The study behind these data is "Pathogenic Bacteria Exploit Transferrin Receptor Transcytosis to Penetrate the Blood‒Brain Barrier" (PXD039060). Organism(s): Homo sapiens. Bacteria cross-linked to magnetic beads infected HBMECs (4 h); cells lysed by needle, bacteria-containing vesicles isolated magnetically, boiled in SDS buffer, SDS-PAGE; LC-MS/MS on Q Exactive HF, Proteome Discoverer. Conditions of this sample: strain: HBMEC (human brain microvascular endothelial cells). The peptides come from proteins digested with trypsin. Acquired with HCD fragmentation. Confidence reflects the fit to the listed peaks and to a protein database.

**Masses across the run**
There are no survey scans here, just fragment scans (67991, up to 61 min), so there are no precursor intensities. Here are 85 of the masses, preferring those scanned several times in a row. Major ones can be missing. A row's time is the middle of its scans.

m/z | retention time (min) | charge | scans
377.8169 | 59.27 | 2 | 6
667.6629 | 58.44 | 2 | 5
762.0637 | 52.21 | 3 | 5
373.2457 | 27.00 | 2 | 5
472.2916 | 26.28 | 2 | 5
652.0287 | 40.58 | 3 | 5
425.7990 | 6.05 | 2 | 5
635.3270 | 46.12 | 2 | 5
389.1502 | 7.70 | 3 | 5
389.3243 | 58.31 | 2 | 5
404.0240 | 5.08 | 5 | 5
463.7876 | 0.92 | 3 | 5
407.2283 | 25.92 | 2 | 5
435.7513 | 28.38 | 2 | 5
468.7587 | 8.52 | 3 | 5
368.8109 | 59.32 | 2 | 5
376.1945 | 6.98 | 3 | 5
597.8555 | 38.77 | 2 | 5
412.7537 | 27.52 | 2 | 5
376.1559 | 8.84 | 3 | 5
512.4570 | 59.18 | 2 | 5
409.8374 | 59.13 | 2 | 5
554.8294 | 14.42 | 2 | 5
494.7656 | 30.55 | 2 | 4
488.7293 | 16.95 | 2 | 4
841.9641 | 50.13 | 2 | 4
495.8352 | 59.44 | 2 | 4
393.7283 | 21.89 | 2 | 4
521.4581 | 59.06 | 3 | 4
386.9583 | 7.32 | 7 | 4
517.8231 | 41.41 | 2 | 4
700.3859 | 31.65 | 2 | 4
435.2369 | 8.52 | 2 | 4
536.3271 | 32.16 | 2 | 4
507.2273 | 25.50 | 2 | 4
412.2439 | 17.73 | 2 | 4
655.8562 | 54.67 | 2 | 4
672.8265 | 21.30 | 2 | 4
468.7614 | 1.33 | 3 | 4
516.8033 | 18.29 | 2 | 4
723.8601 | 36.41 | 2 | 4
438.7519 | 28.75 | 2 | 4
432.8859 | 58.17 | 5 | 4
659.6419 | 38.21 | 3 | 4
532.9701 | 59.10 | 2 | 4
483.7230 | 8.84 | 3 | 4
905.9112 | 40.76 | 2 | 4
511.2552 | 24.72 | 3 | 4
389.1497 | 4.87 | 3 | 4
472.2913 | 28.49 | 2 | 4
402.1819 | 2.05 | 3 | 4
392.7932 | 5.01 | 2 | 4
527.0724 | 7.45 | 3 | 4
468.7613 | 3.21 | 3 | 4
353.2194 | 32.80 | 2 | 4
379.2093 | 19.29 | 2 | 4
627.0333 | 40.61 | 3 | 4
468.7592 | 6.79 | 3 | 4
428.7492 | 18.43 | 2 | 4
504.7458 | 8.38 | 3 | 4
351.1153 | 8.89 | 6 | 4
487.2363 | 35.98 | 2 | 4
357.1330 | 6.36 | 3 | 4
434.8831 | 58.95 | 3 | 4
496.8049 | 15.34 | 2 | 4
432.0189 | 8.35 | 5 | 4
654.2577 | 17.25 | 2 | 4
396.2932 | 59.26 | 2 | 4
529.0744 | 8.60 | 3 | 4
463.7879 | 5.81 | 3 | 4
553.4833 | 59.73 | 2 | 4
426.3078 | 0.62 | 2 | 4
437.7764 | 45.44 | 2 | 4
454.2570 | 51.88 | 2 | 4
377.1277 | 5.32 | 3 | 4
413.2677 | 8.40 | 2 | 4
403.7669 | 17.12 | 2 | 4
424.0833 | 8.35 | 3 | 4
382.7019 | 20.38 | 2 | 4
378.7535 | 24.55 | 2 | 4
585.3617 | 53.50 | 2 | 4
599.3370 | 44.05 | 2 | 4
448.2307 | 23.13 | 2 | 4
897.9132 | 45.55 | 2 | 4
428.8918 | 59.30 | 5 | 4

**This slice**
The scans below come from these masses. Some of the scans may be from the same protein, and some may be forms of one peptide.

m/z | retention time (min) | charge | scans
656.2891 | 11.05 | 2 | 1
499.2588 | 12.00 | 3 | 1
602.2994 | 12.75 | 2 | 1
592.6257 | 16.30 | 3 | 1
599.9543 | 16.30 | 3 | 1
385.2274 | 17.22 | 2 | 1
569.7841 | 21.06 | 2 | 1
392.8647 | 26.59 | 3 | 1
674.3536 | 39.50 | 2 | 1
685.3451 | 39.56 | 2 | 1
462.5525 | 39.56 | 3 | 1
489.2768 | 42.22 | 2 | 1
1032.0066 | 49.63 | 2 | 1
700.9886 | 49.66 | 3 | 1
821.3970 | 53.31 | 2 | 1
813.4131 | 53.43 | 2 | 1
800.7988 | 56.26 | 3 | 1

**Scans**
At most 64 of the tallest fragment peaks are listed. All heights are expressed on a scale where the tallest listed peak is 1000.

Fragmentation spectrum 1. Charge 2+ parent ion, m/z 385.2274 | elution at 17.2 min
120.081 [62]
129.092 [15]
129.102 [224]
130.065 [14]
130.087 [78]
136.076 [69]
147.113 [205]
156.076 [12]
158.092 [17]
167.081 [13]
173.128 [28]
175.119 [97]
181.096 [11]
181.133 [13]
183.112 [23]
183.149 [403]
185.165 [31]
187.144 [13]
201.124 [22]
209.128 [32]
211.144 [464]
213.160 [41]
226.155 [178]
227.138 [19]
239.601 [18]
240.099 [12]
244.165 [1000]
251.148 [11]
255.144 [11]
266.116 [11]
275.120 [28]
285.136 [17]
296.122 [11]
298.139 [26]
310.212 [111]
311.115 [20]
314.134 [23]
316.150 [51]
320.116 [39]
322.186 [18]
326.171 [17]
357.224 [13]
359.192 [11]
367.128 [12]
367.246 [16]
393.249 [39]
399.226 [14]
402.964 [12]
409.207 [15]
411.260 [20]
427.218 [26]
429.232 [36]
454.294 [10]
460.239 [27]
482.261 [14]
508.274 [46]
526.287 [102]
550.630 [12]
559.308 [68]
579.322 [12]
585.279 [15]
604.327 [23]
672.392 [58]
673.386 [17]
Identified fragments:
147.113,y1
244.165,y2
359.192,y3
460.239,y4
559.308,y5
672.392,y6
211.144,b2
310.212,b3
411.260,b4
526.287,b5
129.102,y1-H2O
130.087,y1-NH3
226.155,y2-H2O
227.138,y2-NH3
393.249,b4-H2O
508.274,b5-H2O
183.149,a2
173.128,int. VT-CO
183.112,int. VT-H2O
185.165,int. LV-CO
201.124,int. VT
213.160,int. LV
296.122,int. TDP-H2O
298.139,int. VTD-H2O
314.134,int. TDP
316.150,int. VTD
429.232,int. LVTD
Putative peptide: PLVTDPK
Posterior probability: 0.99
Alternative assignments: none

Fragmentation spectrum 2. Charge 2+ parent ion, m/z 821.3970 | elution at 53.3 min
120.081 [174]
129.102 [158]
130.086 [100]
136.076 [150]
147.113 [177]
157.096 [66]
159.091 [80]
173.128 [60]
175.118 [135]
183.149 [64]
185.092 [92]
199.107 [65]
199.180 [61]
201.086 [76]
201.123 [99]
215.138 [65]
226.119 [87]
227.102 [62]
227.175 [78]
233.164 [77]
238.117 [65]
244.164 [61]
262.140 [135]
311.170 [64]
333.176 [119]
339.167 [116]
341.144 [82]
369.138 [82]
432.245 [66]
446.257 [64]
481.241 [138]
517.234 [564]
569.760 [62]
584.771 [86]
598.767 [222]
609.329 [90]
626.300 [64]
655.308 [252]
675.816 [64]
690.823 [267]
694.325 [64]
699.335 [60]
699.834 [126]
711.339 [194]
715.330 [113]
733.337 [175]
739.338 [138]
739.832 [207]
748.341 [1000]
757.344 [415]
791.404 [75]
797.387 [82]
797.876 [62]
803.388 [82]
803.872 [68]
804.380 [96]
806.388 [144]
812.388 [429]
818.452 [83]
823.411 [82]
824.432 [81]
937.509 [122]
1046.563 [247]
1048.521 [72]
Identified fragments:
147.113,y1
262.140,y2
333.176,y3
446.257,y4
609.329,y5
185.092,b2
129.102,y1-H2O
130.086,y1-NH3
238.117,b3-H2O
157.096,a2
812.388,precursor-H2O++
136.076,imm(Y)
Putative peptide: SPAGLQVLNDYLADK and a calcium ion in place of two protons (+37.947 Da), position not fixed by the fragments
Posterior probability: 0.40
Alternative assignments: none

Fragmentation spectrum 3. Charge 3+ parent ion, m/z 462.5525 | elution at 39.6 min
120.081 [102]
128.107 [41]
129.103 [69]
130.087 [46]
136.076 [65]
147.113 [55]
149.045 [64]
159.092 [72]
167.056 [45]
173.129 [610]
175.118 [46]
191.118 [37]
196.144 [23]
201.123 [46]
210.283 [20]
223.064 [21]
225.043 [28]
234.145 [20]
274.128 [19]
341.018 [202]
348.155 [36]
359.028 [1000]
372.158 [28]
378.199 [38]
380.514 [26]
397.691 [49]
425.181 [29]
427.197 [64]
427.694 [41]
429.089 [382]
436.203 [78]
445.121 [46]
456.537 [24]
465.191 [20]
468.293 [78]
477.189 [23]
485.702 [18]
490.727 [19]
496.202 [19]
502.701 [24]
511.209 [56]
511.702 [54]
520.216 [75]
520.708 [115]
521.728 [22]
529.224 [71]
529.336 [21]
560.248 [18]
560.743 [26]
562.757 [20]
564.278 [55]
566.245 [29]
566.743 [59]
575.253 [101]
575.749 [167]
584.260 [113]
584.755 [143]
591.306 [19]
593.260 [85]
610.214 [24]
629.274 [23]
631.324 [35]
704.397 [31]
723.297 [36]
Identified fragments:
147.113,y1
234.145,y2
378.199,y4
564.278,y5
593.260,y11++
201.123,b2
610.214,b6
723.297,b7
129.103,y1-H2O
130.087,y1-NH3
274.128,y5-NH3++
584.260,y11-H2O++
584.755,y11-NH3++
173.129,a2
159.092,imm(W)
Putative peptide: SIQADGLVWGSSK, carrying a calcium ion in place of two protons (+37.947 Da) at an undetermined site
Posterior probability: 0.90
Alternative assignments: none

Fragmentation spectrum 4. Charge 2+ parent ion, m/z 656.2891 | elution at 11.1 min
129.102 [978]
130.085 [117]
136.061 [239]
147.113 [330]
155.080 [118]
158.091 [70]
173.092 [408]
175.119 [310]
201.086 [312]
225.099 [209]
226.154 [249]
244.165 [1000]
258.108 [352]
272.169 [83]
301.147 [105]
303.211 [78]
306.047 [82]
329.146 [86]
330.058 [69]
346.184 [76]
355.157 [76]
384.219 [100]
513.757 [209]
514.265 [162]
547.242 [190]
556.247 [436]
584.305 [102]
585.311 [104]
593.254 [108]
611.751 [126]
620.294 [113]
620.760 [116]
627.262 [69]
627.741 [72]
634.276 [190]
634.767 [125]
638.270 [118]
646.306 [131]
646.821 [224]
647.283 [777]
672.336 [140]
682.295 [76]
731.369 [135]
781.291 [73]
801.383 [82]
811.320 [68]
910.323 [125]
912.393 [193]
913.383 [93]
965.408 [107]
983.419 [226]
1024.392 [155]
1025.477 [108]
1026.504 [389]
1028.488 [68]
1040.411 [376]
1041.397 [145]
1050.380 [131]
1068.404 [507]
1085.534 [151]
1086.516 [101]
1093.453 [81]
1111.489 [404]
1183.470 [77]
Identified fragments:
147.113,y1
244.165,y2
682.295,y6
912.393,y8
983.419,y9
1111.489,y11
556.247,y11++
620.760,y12++
201.086,b2
258.108,b3
329.146,b4
781.291,b8
910.323,b9
1068.404,b11
129.102,y1-H2O
130.085,y1-NH3
226.154,y2-H2O
384.219,y4-H2O
965.408,y9-H2O
547.242,y11-H2O++
1050.380,b11-H2O
173.092,a2
1040.411,a11
647.283,precursor-H2O++
Putative peptide: AEGAATEEEGTPK, carrying a sodium ion in place of a proton (+21.982 Da) at an undetermined site
Posterior probability: 0.90
Alternative assignments: none

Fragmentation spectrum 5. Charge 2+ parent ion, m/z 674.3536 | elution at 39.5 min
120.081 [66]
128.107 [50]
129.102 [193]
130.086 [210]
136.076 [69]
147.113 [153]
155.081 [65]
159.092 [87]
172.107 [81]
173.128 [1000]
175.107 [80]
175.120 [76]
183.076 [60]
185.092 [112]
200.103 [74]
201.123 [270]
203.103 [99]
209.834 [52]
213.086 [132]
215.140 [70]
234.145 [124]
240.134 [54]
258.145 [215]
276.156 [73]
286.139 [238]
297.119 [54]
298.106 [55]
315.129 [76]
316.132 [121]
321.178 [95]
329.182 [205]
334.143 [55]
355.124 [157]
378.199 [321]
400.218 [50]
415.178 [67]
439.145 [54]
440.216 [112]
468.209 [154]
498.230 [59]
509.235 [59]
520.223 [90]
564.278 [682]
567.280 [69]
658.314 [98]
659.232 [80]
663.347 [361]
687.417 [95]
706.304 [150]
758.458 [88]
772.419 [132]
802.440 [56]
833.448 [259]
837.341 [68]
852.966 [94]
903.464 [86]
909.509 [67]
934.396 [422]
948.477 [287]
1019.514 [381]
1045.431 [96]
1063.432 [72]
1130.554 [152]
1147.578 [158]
Compared with scan 3, this peptide measures about 37.94 Da lighter. Shared peaks include that scan's b2, y1, y2, y4 and y5.
Identified fragments:
147.113,y1
234.145,y2
321.178,y3
378.199,y4
564.278,y5
663.347,y6
833.448,y8
948.477,y9
1019.514,y10
1147.578,y11
201.123,b2
329.182,b3
400.218,b4
129.102,y1-H2O
130.086,y1-NH3
1130.554,y11-NH3
173.128,a2
172.107,int. QA-CO
200.103,int. QA
315.129,int. QAD
159.092,imm(W)
Putative peptide: SIQADGLVWGSSK
Posterior probability: 0.99
Alternative assignments: none
Probable second peptide in the scan: DGIEPMWEDEK, charge 2, m/z 674.79; its peaks: y2 276.156, b3 286.139, y4 520.223, y5 706.304, y6 837.341, y7 934.396

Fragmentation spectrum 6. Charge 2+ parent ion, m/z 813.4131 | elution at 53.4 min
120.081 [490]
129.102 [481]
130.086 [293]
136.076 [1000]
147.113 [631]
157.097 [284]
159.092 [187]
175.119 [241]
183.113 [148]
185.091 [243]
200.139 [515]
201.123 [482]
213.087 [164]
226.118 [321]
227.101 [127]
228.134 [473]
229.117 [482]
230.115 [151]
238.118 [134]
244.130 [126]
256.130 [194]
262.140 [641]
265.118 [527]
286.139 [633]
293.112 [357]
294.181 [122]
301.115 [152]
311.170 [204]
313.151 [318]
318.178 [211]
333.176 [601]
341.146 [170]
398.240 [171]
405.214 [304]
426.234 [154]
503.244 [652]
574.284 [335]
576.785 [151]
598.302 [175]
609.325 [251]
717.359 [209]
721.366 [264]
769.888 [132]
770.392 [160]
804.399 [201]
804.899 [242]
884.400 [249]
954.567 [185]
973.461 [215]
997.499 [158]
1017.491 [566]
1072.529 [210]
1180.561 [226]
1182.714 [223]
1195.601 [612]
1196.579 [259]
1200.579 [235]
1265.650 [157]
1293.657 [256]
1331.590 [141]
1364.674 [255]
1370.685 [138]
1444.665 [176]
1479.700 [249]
Identified fragments:
147.113,y1
262.140,y2
333.176,y3
609.325,y5
973.461,y8
1072.529,y9
1200.579,y10
1370.685,y12
721.366,y13++
769.888,y14++
185.091,b2
256.130,b3
313.151,b4
426.234,b5
1017.491,b10
1180.561,b11
1293.657,b12
1364.674,b13
1479.700,b14
129.102,y1-H2O
130.086,y1-NH3
244.130,y2-H2O
238.118,b3-H2O
157.097,a2
228.134,a3
398.240,a5
1265.650,a12
804.399,precursor-H2O++
804.899,precursor-NH3++
226.118,int. PAG
136.076,imm(Y)
770.392,y14++ 13C
Putative peptide: SPAGLQVLNDYLADK with a sodium ion in place of a proton (+21.982 Da) (unlocalised)
Posterior probability: 0.90
Alternative assignments: none

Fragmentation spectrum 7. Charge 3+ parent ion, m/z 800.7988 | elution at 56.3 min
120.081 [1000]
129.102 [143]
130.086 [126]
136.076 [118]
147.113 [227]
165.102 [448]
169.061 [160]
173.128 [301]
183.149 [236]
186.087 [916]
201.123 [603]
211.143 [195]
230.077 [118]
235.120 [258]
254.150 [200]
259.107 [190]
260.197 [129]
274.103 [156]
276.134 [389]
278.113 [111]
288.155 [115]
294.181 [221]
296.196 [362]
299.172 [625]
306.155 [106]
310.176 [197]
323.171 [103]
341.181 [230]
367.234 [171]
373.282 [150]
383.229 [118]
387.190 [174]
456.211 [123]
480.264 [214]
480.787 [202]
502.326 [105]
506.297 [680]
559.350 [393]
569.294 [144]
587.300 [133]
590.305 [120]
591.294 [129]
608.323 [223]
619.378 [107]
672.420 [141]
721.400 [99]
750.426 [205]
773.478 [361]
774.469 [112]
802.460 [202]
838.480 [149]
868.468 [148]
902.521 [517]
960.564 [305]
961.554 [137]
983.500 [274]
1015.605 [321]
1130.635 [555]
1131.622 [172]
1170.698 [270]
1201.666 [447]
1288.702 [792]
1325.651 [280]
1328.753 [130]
Identified fragments:
147.113,y1
310.176,y2
506.297,y4
619.378,y5
750.426,y6
960.564,y8
480.787,y8++
1170.698,y10
1328.753,y12
838.480,y15++
186.087,b2
299.172,b3
480.264,b9++
129.102,y1-H2O
130.086,y1-NH3
169.061,b2-NH3
306.155,int. APH
136.076,imm(Y)
Putative peptide: ANLLEIAPHLSAPLPIMLPVYK
Posterior probability: 0.99
Alternative assignments: none

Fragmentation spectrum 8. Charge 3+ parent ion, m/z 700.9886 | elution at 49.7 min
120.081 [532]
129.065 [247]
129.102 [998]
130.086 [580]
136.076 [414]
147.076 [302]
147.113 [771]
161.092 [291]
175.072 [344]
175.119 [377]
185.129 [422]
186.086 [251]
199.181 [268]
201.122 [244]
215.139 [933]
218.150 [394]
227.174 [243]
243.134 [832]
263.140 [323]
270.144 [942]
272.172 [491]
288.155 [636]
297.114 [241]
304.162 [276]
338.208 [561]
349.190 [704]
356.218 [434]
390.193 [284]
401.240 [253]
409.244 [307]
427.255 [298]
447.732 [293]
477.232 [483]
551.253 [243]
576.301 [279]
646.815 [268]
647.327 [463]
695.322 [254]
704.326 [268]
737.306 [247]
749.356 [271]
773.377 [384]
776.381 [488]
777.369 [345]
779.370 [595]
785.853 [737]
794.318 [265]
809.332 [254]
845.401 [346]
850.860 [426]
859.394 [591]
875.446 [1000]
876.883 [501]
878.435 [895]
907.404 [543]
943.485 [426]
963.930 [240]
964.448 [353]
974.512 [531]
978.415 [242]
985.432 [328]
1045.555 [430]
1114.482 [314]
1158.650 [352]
Identified fragments:
147.113,y1
218.150,y2
349.190,y3
809.332,y7
794.318,y13++
850.860,y14++
907.404,y15++
175.072,b2
288.155,b3
401.240,b4
447.732,b8++
646.815,b11++
704.326,b12++
876.883,b15++
129.102,y1-H2O
130.086,y1-NH3
201.122,y2-NH3
270.144,b3-H2O
147.076,a2
Putative peptide: SSILLDVKPWDDETDMAK with a calcium ion in place of two protons (+37.947 Da); the site is not settled
Posterior probability: 0.90
Alternative assignments: none

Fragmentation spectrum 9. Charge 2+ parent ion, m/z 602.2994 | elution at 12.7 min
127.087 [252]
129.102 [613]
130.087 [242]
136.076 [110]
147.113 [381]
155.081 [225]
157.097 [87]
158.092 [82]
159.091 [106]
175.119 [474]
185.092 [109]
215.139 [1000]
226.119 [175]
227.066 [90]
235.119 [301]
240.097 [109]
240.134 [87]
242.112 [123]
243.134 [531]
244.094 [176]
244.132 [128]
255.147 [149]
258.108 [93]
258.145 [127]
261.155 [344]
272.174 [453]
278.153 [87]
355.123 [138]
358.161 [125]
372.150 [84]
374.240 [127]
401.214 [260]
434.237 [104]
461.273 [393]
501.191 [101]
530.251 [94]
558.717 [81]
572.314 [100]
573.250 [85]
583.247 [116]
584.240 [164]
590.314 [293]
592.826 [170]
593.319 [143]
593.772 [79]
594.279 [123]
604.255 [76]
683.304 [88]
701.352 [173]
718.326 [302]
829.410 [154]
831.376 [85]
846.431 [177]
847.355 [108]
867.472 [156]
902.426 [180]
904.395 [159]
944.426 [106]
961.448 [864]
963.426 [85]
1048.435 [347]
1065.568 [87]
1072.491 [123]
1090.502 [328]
Identified fragments:
147.113,y1
261.155,y2
374.240,y3
461.273,y4
590.314,y5
846.431,y7
1090.502,y9
243.134,b2
358.161,b3
129.102,y1-H2O
130.087,y1-NH3
244.132,y2-NH3
701.352,y6-NH3
829.410,y7-NH3
944.426,y8-NH3
1072.491,y9-H2O
215.139,a2
240.097,int. QE-H2O
244.094,int. DQ
258.108,int. QE
372.150,int. DQQ
501.191,int. EDQQ
Putative peptide: IEDQQESLNK
Posterior probability: 0.99
Alternative assignments: none

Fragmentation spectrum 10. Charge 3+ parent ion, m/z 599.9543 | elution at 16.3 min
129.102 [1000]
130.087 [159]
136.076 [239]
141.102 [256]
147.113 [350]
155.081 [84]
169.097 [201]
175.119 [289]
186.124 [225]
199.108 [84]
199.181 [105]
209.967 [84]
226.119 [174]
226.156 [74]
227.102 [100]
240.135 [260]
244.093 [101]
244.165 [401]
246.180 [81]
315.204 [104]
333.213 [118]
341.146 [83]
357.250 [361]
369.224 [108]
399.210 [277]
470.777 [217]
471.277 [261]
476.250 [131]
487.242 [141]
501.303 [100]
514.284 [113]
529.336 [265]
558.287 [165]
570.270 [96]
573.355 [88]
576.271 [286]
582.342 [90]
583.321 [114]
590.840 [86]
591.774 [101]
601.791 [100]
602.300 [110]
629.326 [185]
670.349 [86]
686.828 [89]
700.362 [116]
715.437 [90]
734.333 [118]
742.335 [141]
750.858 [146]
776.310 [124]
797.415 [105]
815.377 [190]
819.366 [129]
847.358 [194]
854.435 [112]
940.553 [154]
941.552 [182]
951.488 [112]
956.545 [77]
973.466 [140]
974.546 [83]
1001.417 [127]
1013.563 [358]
Identified fragments:
147.113,y1
244.165,y2
315.204,y3
558.287,y6
629.326,y7
700.362,y8
797.415,y9
399.210,y9++
854.435,y10
951.488,y11
476.250,y11++
686.828,y15++
750.858,y16++
815.377,y17++
576.271,y18+++
169.097,b2
776.310,b7
847.358,b8
129.102,y1-H2O
130.087,y1-NH3
226.156,y2-H2O
742.335,y16-NH3++
141.102,a2
819.366,a8
226.119,int. APG
240.135,int. AAP
244.093,int. GGE
Putative peptide: APEQEQAAPGPAAGGEAPK plus a sodium ion in place of a proton (+21.982 Da), site not determined
Posterior probability: 0.90
Alternative assignments: none

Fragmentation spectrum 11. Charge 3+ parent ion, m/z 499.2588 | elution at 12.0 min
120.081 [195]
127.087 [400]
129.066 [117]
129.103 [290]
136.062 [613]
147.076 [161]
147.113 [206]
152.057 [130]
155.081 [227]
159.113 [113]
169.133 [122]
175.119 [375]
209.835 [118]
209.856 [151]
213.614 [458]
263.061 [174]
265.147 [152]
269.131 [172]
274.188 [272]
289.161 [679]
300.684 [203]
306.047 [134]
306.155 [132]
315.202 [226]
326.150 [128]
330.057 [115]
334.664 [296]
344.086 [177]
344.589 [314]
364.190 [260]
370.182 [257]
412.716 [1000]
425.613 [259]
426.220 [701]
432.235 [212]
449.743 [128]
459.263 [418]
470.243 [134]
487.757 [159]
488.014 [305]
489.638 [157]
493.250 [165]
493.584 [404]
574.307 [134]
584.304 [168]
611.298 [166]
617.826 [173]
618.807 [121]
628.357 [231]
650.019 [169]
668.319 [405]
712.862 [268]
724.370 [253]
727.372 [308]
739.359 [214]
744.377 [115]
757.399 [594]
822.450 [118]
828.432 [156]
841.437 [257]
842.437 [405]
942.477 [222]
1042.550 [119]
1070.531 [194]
Identified fragments:
175.119,y1
289.161,y3
426.220,y4
213.614,y4++
611.298,y6
306.155,y6++
668.319,y7
334.664,y7++
739.359,y8
370.182,y8++
712.862,y14++
129.066,b2
432.235,b4
265.147,b5++
628.357,b6
757.399,b7
828.432,b8
942.477,b10
1070.531,b11
269.131,y5-NH3++
326.150,y7-NH3++
493.250,precursor-H2O+++
493.584,precursor-NH3+++
120.081,imm(F)
Putative peptide: AGFRPVEAGGQHGGR
Posterior probability: 0.99
Alternative assignments: none

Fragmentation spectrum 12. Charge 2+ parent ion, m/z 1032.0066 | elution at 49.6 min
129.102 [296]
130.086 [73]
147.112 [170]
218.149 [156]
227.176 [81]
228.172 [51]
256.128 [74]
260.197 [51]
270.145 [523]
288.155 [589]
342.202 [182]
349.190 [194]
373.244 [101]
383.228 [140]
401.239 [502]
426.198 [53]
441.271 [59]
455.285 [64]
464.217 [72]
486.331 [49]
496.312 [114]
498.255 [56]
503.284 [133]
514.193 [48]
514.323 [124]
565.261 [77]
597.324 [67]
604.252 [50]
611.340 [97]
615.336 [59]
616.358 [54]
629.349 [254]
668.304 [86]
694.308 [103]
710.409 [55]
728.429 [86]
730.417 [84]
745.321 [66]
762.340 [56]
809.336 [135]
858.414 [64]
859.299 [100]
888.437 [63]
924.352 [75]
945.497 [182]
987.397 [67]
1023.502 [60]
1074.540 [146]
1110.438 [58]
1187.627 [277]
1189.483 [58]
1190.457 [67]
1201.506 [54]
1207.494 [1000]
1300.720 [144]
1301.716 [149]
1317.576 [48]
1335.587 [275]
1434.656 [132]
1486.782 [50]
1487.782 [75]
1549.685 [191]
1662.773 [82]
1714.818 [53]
Compared with scan 8, the neutral mass is about 37.95 Da lighter. Recurring here: scan 8's b3, b4, y1, y2, y3 and y7. Moved by the same mass, divided by the ion's charge: that scan's y15++ to 888.437.
Identified fragments:
147.112,y1
218.149,y2
349.190,y3
464.217,y4
565.261,y5
694.308,y6
809.336,y7
924.352,y8
1110.438,y9
1207.494,y10
604.252,y10++
1335.587,y11
668.304,y11++
1434.656,y12
1549.685,y13
1662.773,y14
888.437,y15++
288.155,b3
401.239,b4
514.323,b5
629.349,b6
1714.818,b15
129.102,y1-H2O
130.086,y1-NH3
1189.483,y10-H2O
1190.457,y10-NH3
1317.576,y11-H2O
270.145,b3-H2O
383.228,b4-H2O
496.312,b5-H2O
611.340,b6-H2O
710.409,b7-H2O
373.244,a4
486.331,a5
227.176,int. IL
228.172,int. VK
342.202,int. LLD
441.271,int. LLDV
455.285,int. ILLD
514.193,int. PWDD
Putative peptide: SSILLDVKPWDDETDMAK
Posterior probability: 0.99
Alternative assignments: none

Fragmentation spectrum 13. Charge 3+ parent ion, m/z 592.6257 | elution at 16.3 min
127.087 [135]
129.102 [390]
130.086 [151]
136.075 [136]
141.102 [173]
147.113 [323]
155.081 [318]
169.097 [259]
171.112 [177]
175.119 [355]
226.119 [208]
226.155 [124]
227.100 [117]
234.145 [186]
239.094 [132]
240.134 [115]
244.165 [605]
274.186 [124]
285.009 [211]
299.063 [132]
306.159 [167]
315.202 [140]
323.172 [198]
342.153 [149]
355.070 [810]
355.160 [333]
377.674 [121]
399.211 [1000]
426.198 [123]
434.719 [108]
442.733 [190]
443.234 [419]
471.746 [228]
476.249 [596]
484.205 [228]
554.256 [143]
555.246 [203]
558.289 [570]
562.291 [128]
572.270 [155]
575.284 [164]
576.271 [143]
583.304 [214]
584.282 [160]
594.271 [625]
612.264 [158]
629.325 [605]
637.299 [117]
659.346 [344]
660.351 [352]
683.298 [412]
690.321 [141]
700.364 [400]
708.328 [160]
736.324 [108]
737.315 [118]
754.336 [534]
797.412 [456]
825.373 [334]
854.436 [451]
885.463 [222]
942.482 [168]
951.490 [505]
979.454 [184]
Relative to scan 10, this peptide measures about 21.99 Da lighter. Recurring here: that scan's y6, y7, y8, y9, y9++, y10, y11 and y11++. Shifted by that mass: that scan's b7 to 754.336, b8 to 825.373.
Identified fragments:
147.113,y1
244.165,y2
315.202,y3
558.289,y6
629.325,y7
700.364,y8
797.412,y9
399.211,y9++
854.436,y10
951.490,y11
476.249,y11++
169.097,b2
426.198,b4
555.246,b5
683.298,b6
754.336,b7
825.373,b8
979.454,b10
129.102,y1-H2O
130.086,y1-NH3
226.155,y2-H2O
306.159,y7-H2O++
736.324,b7-H2O
737.315,b7-NH3
141.102,a2
127.087,int. PG-CO
155.081,int. PG
226.119,int. APG
240.134,int. AAP
323.172,int. APGP
355.160,int. PEQ
484.205,int. PEQE
612.264,int. PEQEQ
Putative peptide: APEQEQAAPGPAAGGEAPK
Posterior probability: 0.99
Alternative assignments: none

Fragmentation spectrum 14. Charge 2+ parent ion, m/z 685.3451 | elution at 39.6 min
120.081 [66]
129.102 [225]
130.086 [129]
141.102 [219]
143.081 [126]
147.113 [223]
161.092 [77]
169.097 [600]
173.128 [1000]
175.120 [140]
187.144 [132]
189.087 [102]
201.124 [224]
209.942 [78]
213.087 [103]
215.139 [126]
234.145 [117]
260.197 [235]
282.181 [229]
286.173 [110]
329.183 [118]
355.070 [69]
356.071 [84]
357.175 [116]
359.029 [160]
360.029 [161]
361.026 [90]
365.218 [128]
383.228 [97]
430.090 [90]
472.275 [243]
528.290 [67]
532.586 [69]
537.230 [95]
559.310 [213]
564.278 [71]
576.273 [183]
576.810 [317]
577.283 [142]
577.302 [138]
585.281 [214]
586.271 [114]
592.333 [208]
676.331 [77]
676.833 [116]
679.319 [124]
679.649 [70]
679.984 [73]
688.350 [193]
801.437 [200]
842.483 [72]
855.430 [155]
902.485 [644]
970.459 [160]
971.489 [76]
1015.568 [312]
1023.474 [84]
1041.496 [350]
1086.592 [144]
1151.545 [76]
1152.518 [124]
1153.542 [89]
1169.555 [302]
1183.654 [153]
Compared with scan 5, this peptide measures about 21.98 Da heavier. The peaks in common include scan 5's b2, b3, y1, y2 and y5. Moved by the same mass: that scan's y9 to 970.459, y10 to 1041.496, y11 to 1169.555.
Identified fragments:
147.113,y1
234.145,y2
564.278,y5
970.459,y9
1041.496,y10
1169.555,y11
585.281,y11++
201.124,b2
329.183,b3
537.230,b5
129.102,y1-H2O
130.086,y1-NH3
1151.545,y11-H2O
576.273,y11-H2O++
173.128,a2
676.331,precursor-H2O++
676.833,precursor-NH3++
Putative peptide: SIQADGLVWGSSK, carrying a sodium ion in place of a proton (+21.982 Da) at an undetermined site
Posterior probability: 0.90
Alternative assignments: none

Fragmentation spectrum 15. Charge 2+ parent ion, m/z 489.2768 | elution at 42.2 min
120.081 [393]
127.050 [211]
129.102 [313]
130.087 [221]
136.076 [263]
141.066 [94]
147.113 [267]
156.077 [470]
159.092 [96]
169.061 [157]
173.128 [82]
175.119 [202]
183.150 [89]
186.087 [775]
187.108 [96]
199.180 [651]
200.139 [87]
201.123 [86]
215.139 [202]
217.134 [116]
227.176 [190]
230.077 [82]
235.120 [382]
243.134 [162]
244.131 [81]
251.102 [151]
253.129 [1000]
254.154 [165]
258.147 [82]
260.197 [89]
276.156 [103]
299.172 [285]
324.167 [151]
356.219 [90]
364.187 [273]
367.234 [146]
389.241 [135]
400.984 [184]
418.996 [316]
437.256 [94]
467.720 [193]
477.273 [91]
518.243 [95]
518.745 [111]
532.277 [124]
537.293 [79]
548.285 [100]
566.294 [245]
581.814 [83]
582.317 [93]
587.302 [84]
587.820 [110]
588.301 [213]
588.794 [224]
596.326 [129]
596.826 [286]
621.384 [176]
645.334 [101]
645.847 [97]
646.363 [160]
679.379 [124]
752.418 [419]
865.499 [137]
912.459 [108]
Identified fragments:
156.077,y1
253.129,y2
324.167,y3
437.256,y4
566.294,y5
679.379,y6
186.087,b2
299.172,b3
235.120,y2-H2O
548.285,y5-H2O
169.061,b2-NH3
356.219,int. LLE
Putative peptide: ANLLEIAPH
Posterior probability: 0.99
Alternative assignments: none

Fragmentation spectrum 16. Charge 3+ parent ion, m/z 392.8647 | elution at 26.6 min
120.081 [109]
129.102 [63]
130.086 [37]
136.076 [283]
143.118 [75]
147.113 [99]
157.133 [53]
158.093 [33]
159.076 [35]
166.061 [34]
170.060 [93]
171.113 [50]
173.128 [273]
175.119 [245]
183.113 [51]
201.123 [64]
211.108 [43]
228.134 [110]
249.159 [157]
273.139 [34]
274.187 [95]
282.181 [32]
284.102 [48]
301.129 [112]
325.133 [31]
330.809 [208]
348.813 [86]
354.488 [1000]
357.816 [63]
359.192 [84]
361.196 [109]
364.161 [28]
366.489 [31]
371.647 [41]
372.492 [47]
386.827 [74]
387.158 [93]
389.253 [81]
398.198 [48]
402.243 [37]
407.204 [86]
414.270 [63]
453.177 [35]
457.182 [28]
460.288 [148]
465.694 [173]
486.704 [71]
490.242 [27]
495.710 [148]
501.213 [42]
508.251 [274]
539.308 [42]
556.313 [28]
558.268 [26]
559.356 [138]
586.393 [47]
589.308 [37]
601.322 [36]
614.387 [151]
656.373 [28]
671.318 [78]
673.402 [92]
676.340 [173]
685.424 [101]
Identified fragments:
175.119,y1
361.196,y2
490.242,y3
589.308,y4
676.340,y5
407.204,y6++
201.123,b2
158.093,y1-NH3
398.198,y6-H2O++
183.113,b2-H2O
173.128,a2
136.076,imm(Y)
Putative peptide: SLYHSVEWR
Posterior probability: 0.99
Alternative assignments: none

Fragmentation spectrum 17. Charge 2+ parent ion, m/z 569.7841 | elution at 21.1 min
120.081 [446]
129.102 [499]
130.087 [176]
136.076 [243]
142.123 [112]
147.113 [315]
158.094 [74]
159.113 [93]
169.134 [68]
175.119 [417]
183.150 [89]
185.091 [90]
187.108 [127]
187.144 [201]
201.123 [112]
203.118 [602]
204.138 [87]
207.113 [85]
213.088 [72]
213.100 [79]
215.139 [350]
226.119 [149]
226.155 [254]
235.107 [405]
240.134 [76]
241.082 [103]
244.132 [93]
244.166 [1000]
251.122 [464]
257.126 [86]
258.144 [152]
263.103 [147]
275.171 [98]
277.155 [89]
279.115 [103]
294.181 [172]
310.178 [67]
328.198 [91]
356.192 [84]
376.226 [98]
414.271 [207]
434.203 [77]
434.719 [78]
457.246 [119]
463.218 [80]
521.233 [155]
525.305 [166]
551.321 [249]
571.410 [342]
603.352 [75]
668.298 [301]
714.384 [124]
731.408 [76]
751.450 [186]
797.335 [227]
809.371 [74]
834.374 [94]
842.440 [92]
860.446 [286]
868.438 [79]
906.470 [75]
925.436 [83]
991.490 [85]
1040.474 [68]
Identified fragments:
147.113,y1
275.171,y2
603.352,y5
731.408,y6
860.446,y7
991.490,y8
279.115,b2
129.102,y1-H2O
130.087,y1-NH3
258.144,y2-NH3
714.384,y6-NH3
842.440,y7-H2O
251.122,a2
120.081,imm(F)
Putative peptide: FMEQNTLQK
Posterior probability: 0.99
Alternative assignments: none

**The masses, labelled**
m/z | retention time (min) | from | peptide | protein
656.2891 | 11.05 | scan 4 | AEGAATEEEGTPK, carrying a sodium ion in place of a proton (+21.982 Da) at an undetermined site | BASP1
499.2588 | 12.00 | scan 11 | AGFRPVEAGGQHGGR | CASC3
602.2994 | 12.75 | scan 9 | IEDQQESLNK | SSB
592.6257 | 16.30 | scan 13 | APEQEQAAPGPAAGGEAPK | BASP1
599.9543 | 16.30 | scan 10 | APEQEQAAPGPAAGGEAPK and a sodium ion in place of a proton (+21.982 Da), position not fixed by the fragments | BASP1
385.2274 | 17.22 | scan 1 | PLVTDPK | GPD2
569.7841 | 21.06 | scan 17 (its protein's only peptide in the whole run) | FMEQNTLQK | ZNF581 (rests on one peptide)
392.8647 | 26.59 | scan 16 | SLYHSVEWR | COLGALT1
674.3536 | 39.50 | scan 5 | SIQADGLVWGSSK | EEF1B2
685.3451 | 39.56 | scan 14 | SIQADGLVWGSSK plus a sodium ion in place of a proton (+21.982 Da), site not determined | EEF1B2
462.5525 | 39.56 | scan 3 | SIQADGLVWGSSK + a calcium ion in place of two protons (+37.947 Da) (site open) | EEF1B2
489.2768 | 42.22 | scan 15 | ANLLEIAPH | GPD2
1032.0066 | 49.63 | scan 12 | SSILLDVKPWDDETDMAK | EEF1B2
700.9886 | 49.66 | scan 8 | SSILLDVKPWDDETDMAK with a calcium ion in place of two protons (+37.947 Da); the site is not settled | EEF1B2
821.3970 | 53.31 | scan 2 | SPAGLQVLNDYLADK and a calcium ion in place of two protons (+37.947 Da), position not fixed by the fragments (only a guess) | EEF1B2, if the peptide is right
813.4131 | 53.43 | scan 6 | SPAGLQVLNDYLADK, carrying a sodium ion in place of a proton (+21.982 Da) at an undetermined site | EEF1B2
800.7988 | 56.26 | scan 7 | ANLLEIAPHLSAPLPIMLPVYK | GPD2

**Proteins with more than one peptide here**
- Scans 1, 7 and 15: 3 peptides of Glycerol-3-phosphate dehydrogenase, mitochondrial (GPD2, P43304). These scans cover residues 145-166 and 403-409 of its 727 residues.
- Scans 3, 5, 6, 8, 12 and 14: 3 peptides of Elongation factor 1-beta (EEF1B2, P24534). These scans cover residues 8-22, 140-157 and 164-176 of its 225 residues. Scan 2 may belong here too.
- Scans 4, 10 and 13: 2 peptides of Brain acid soluble protein 1 (BASP1, P80723). These scans cover residues 26-38 and 103-121 of its 227 residues.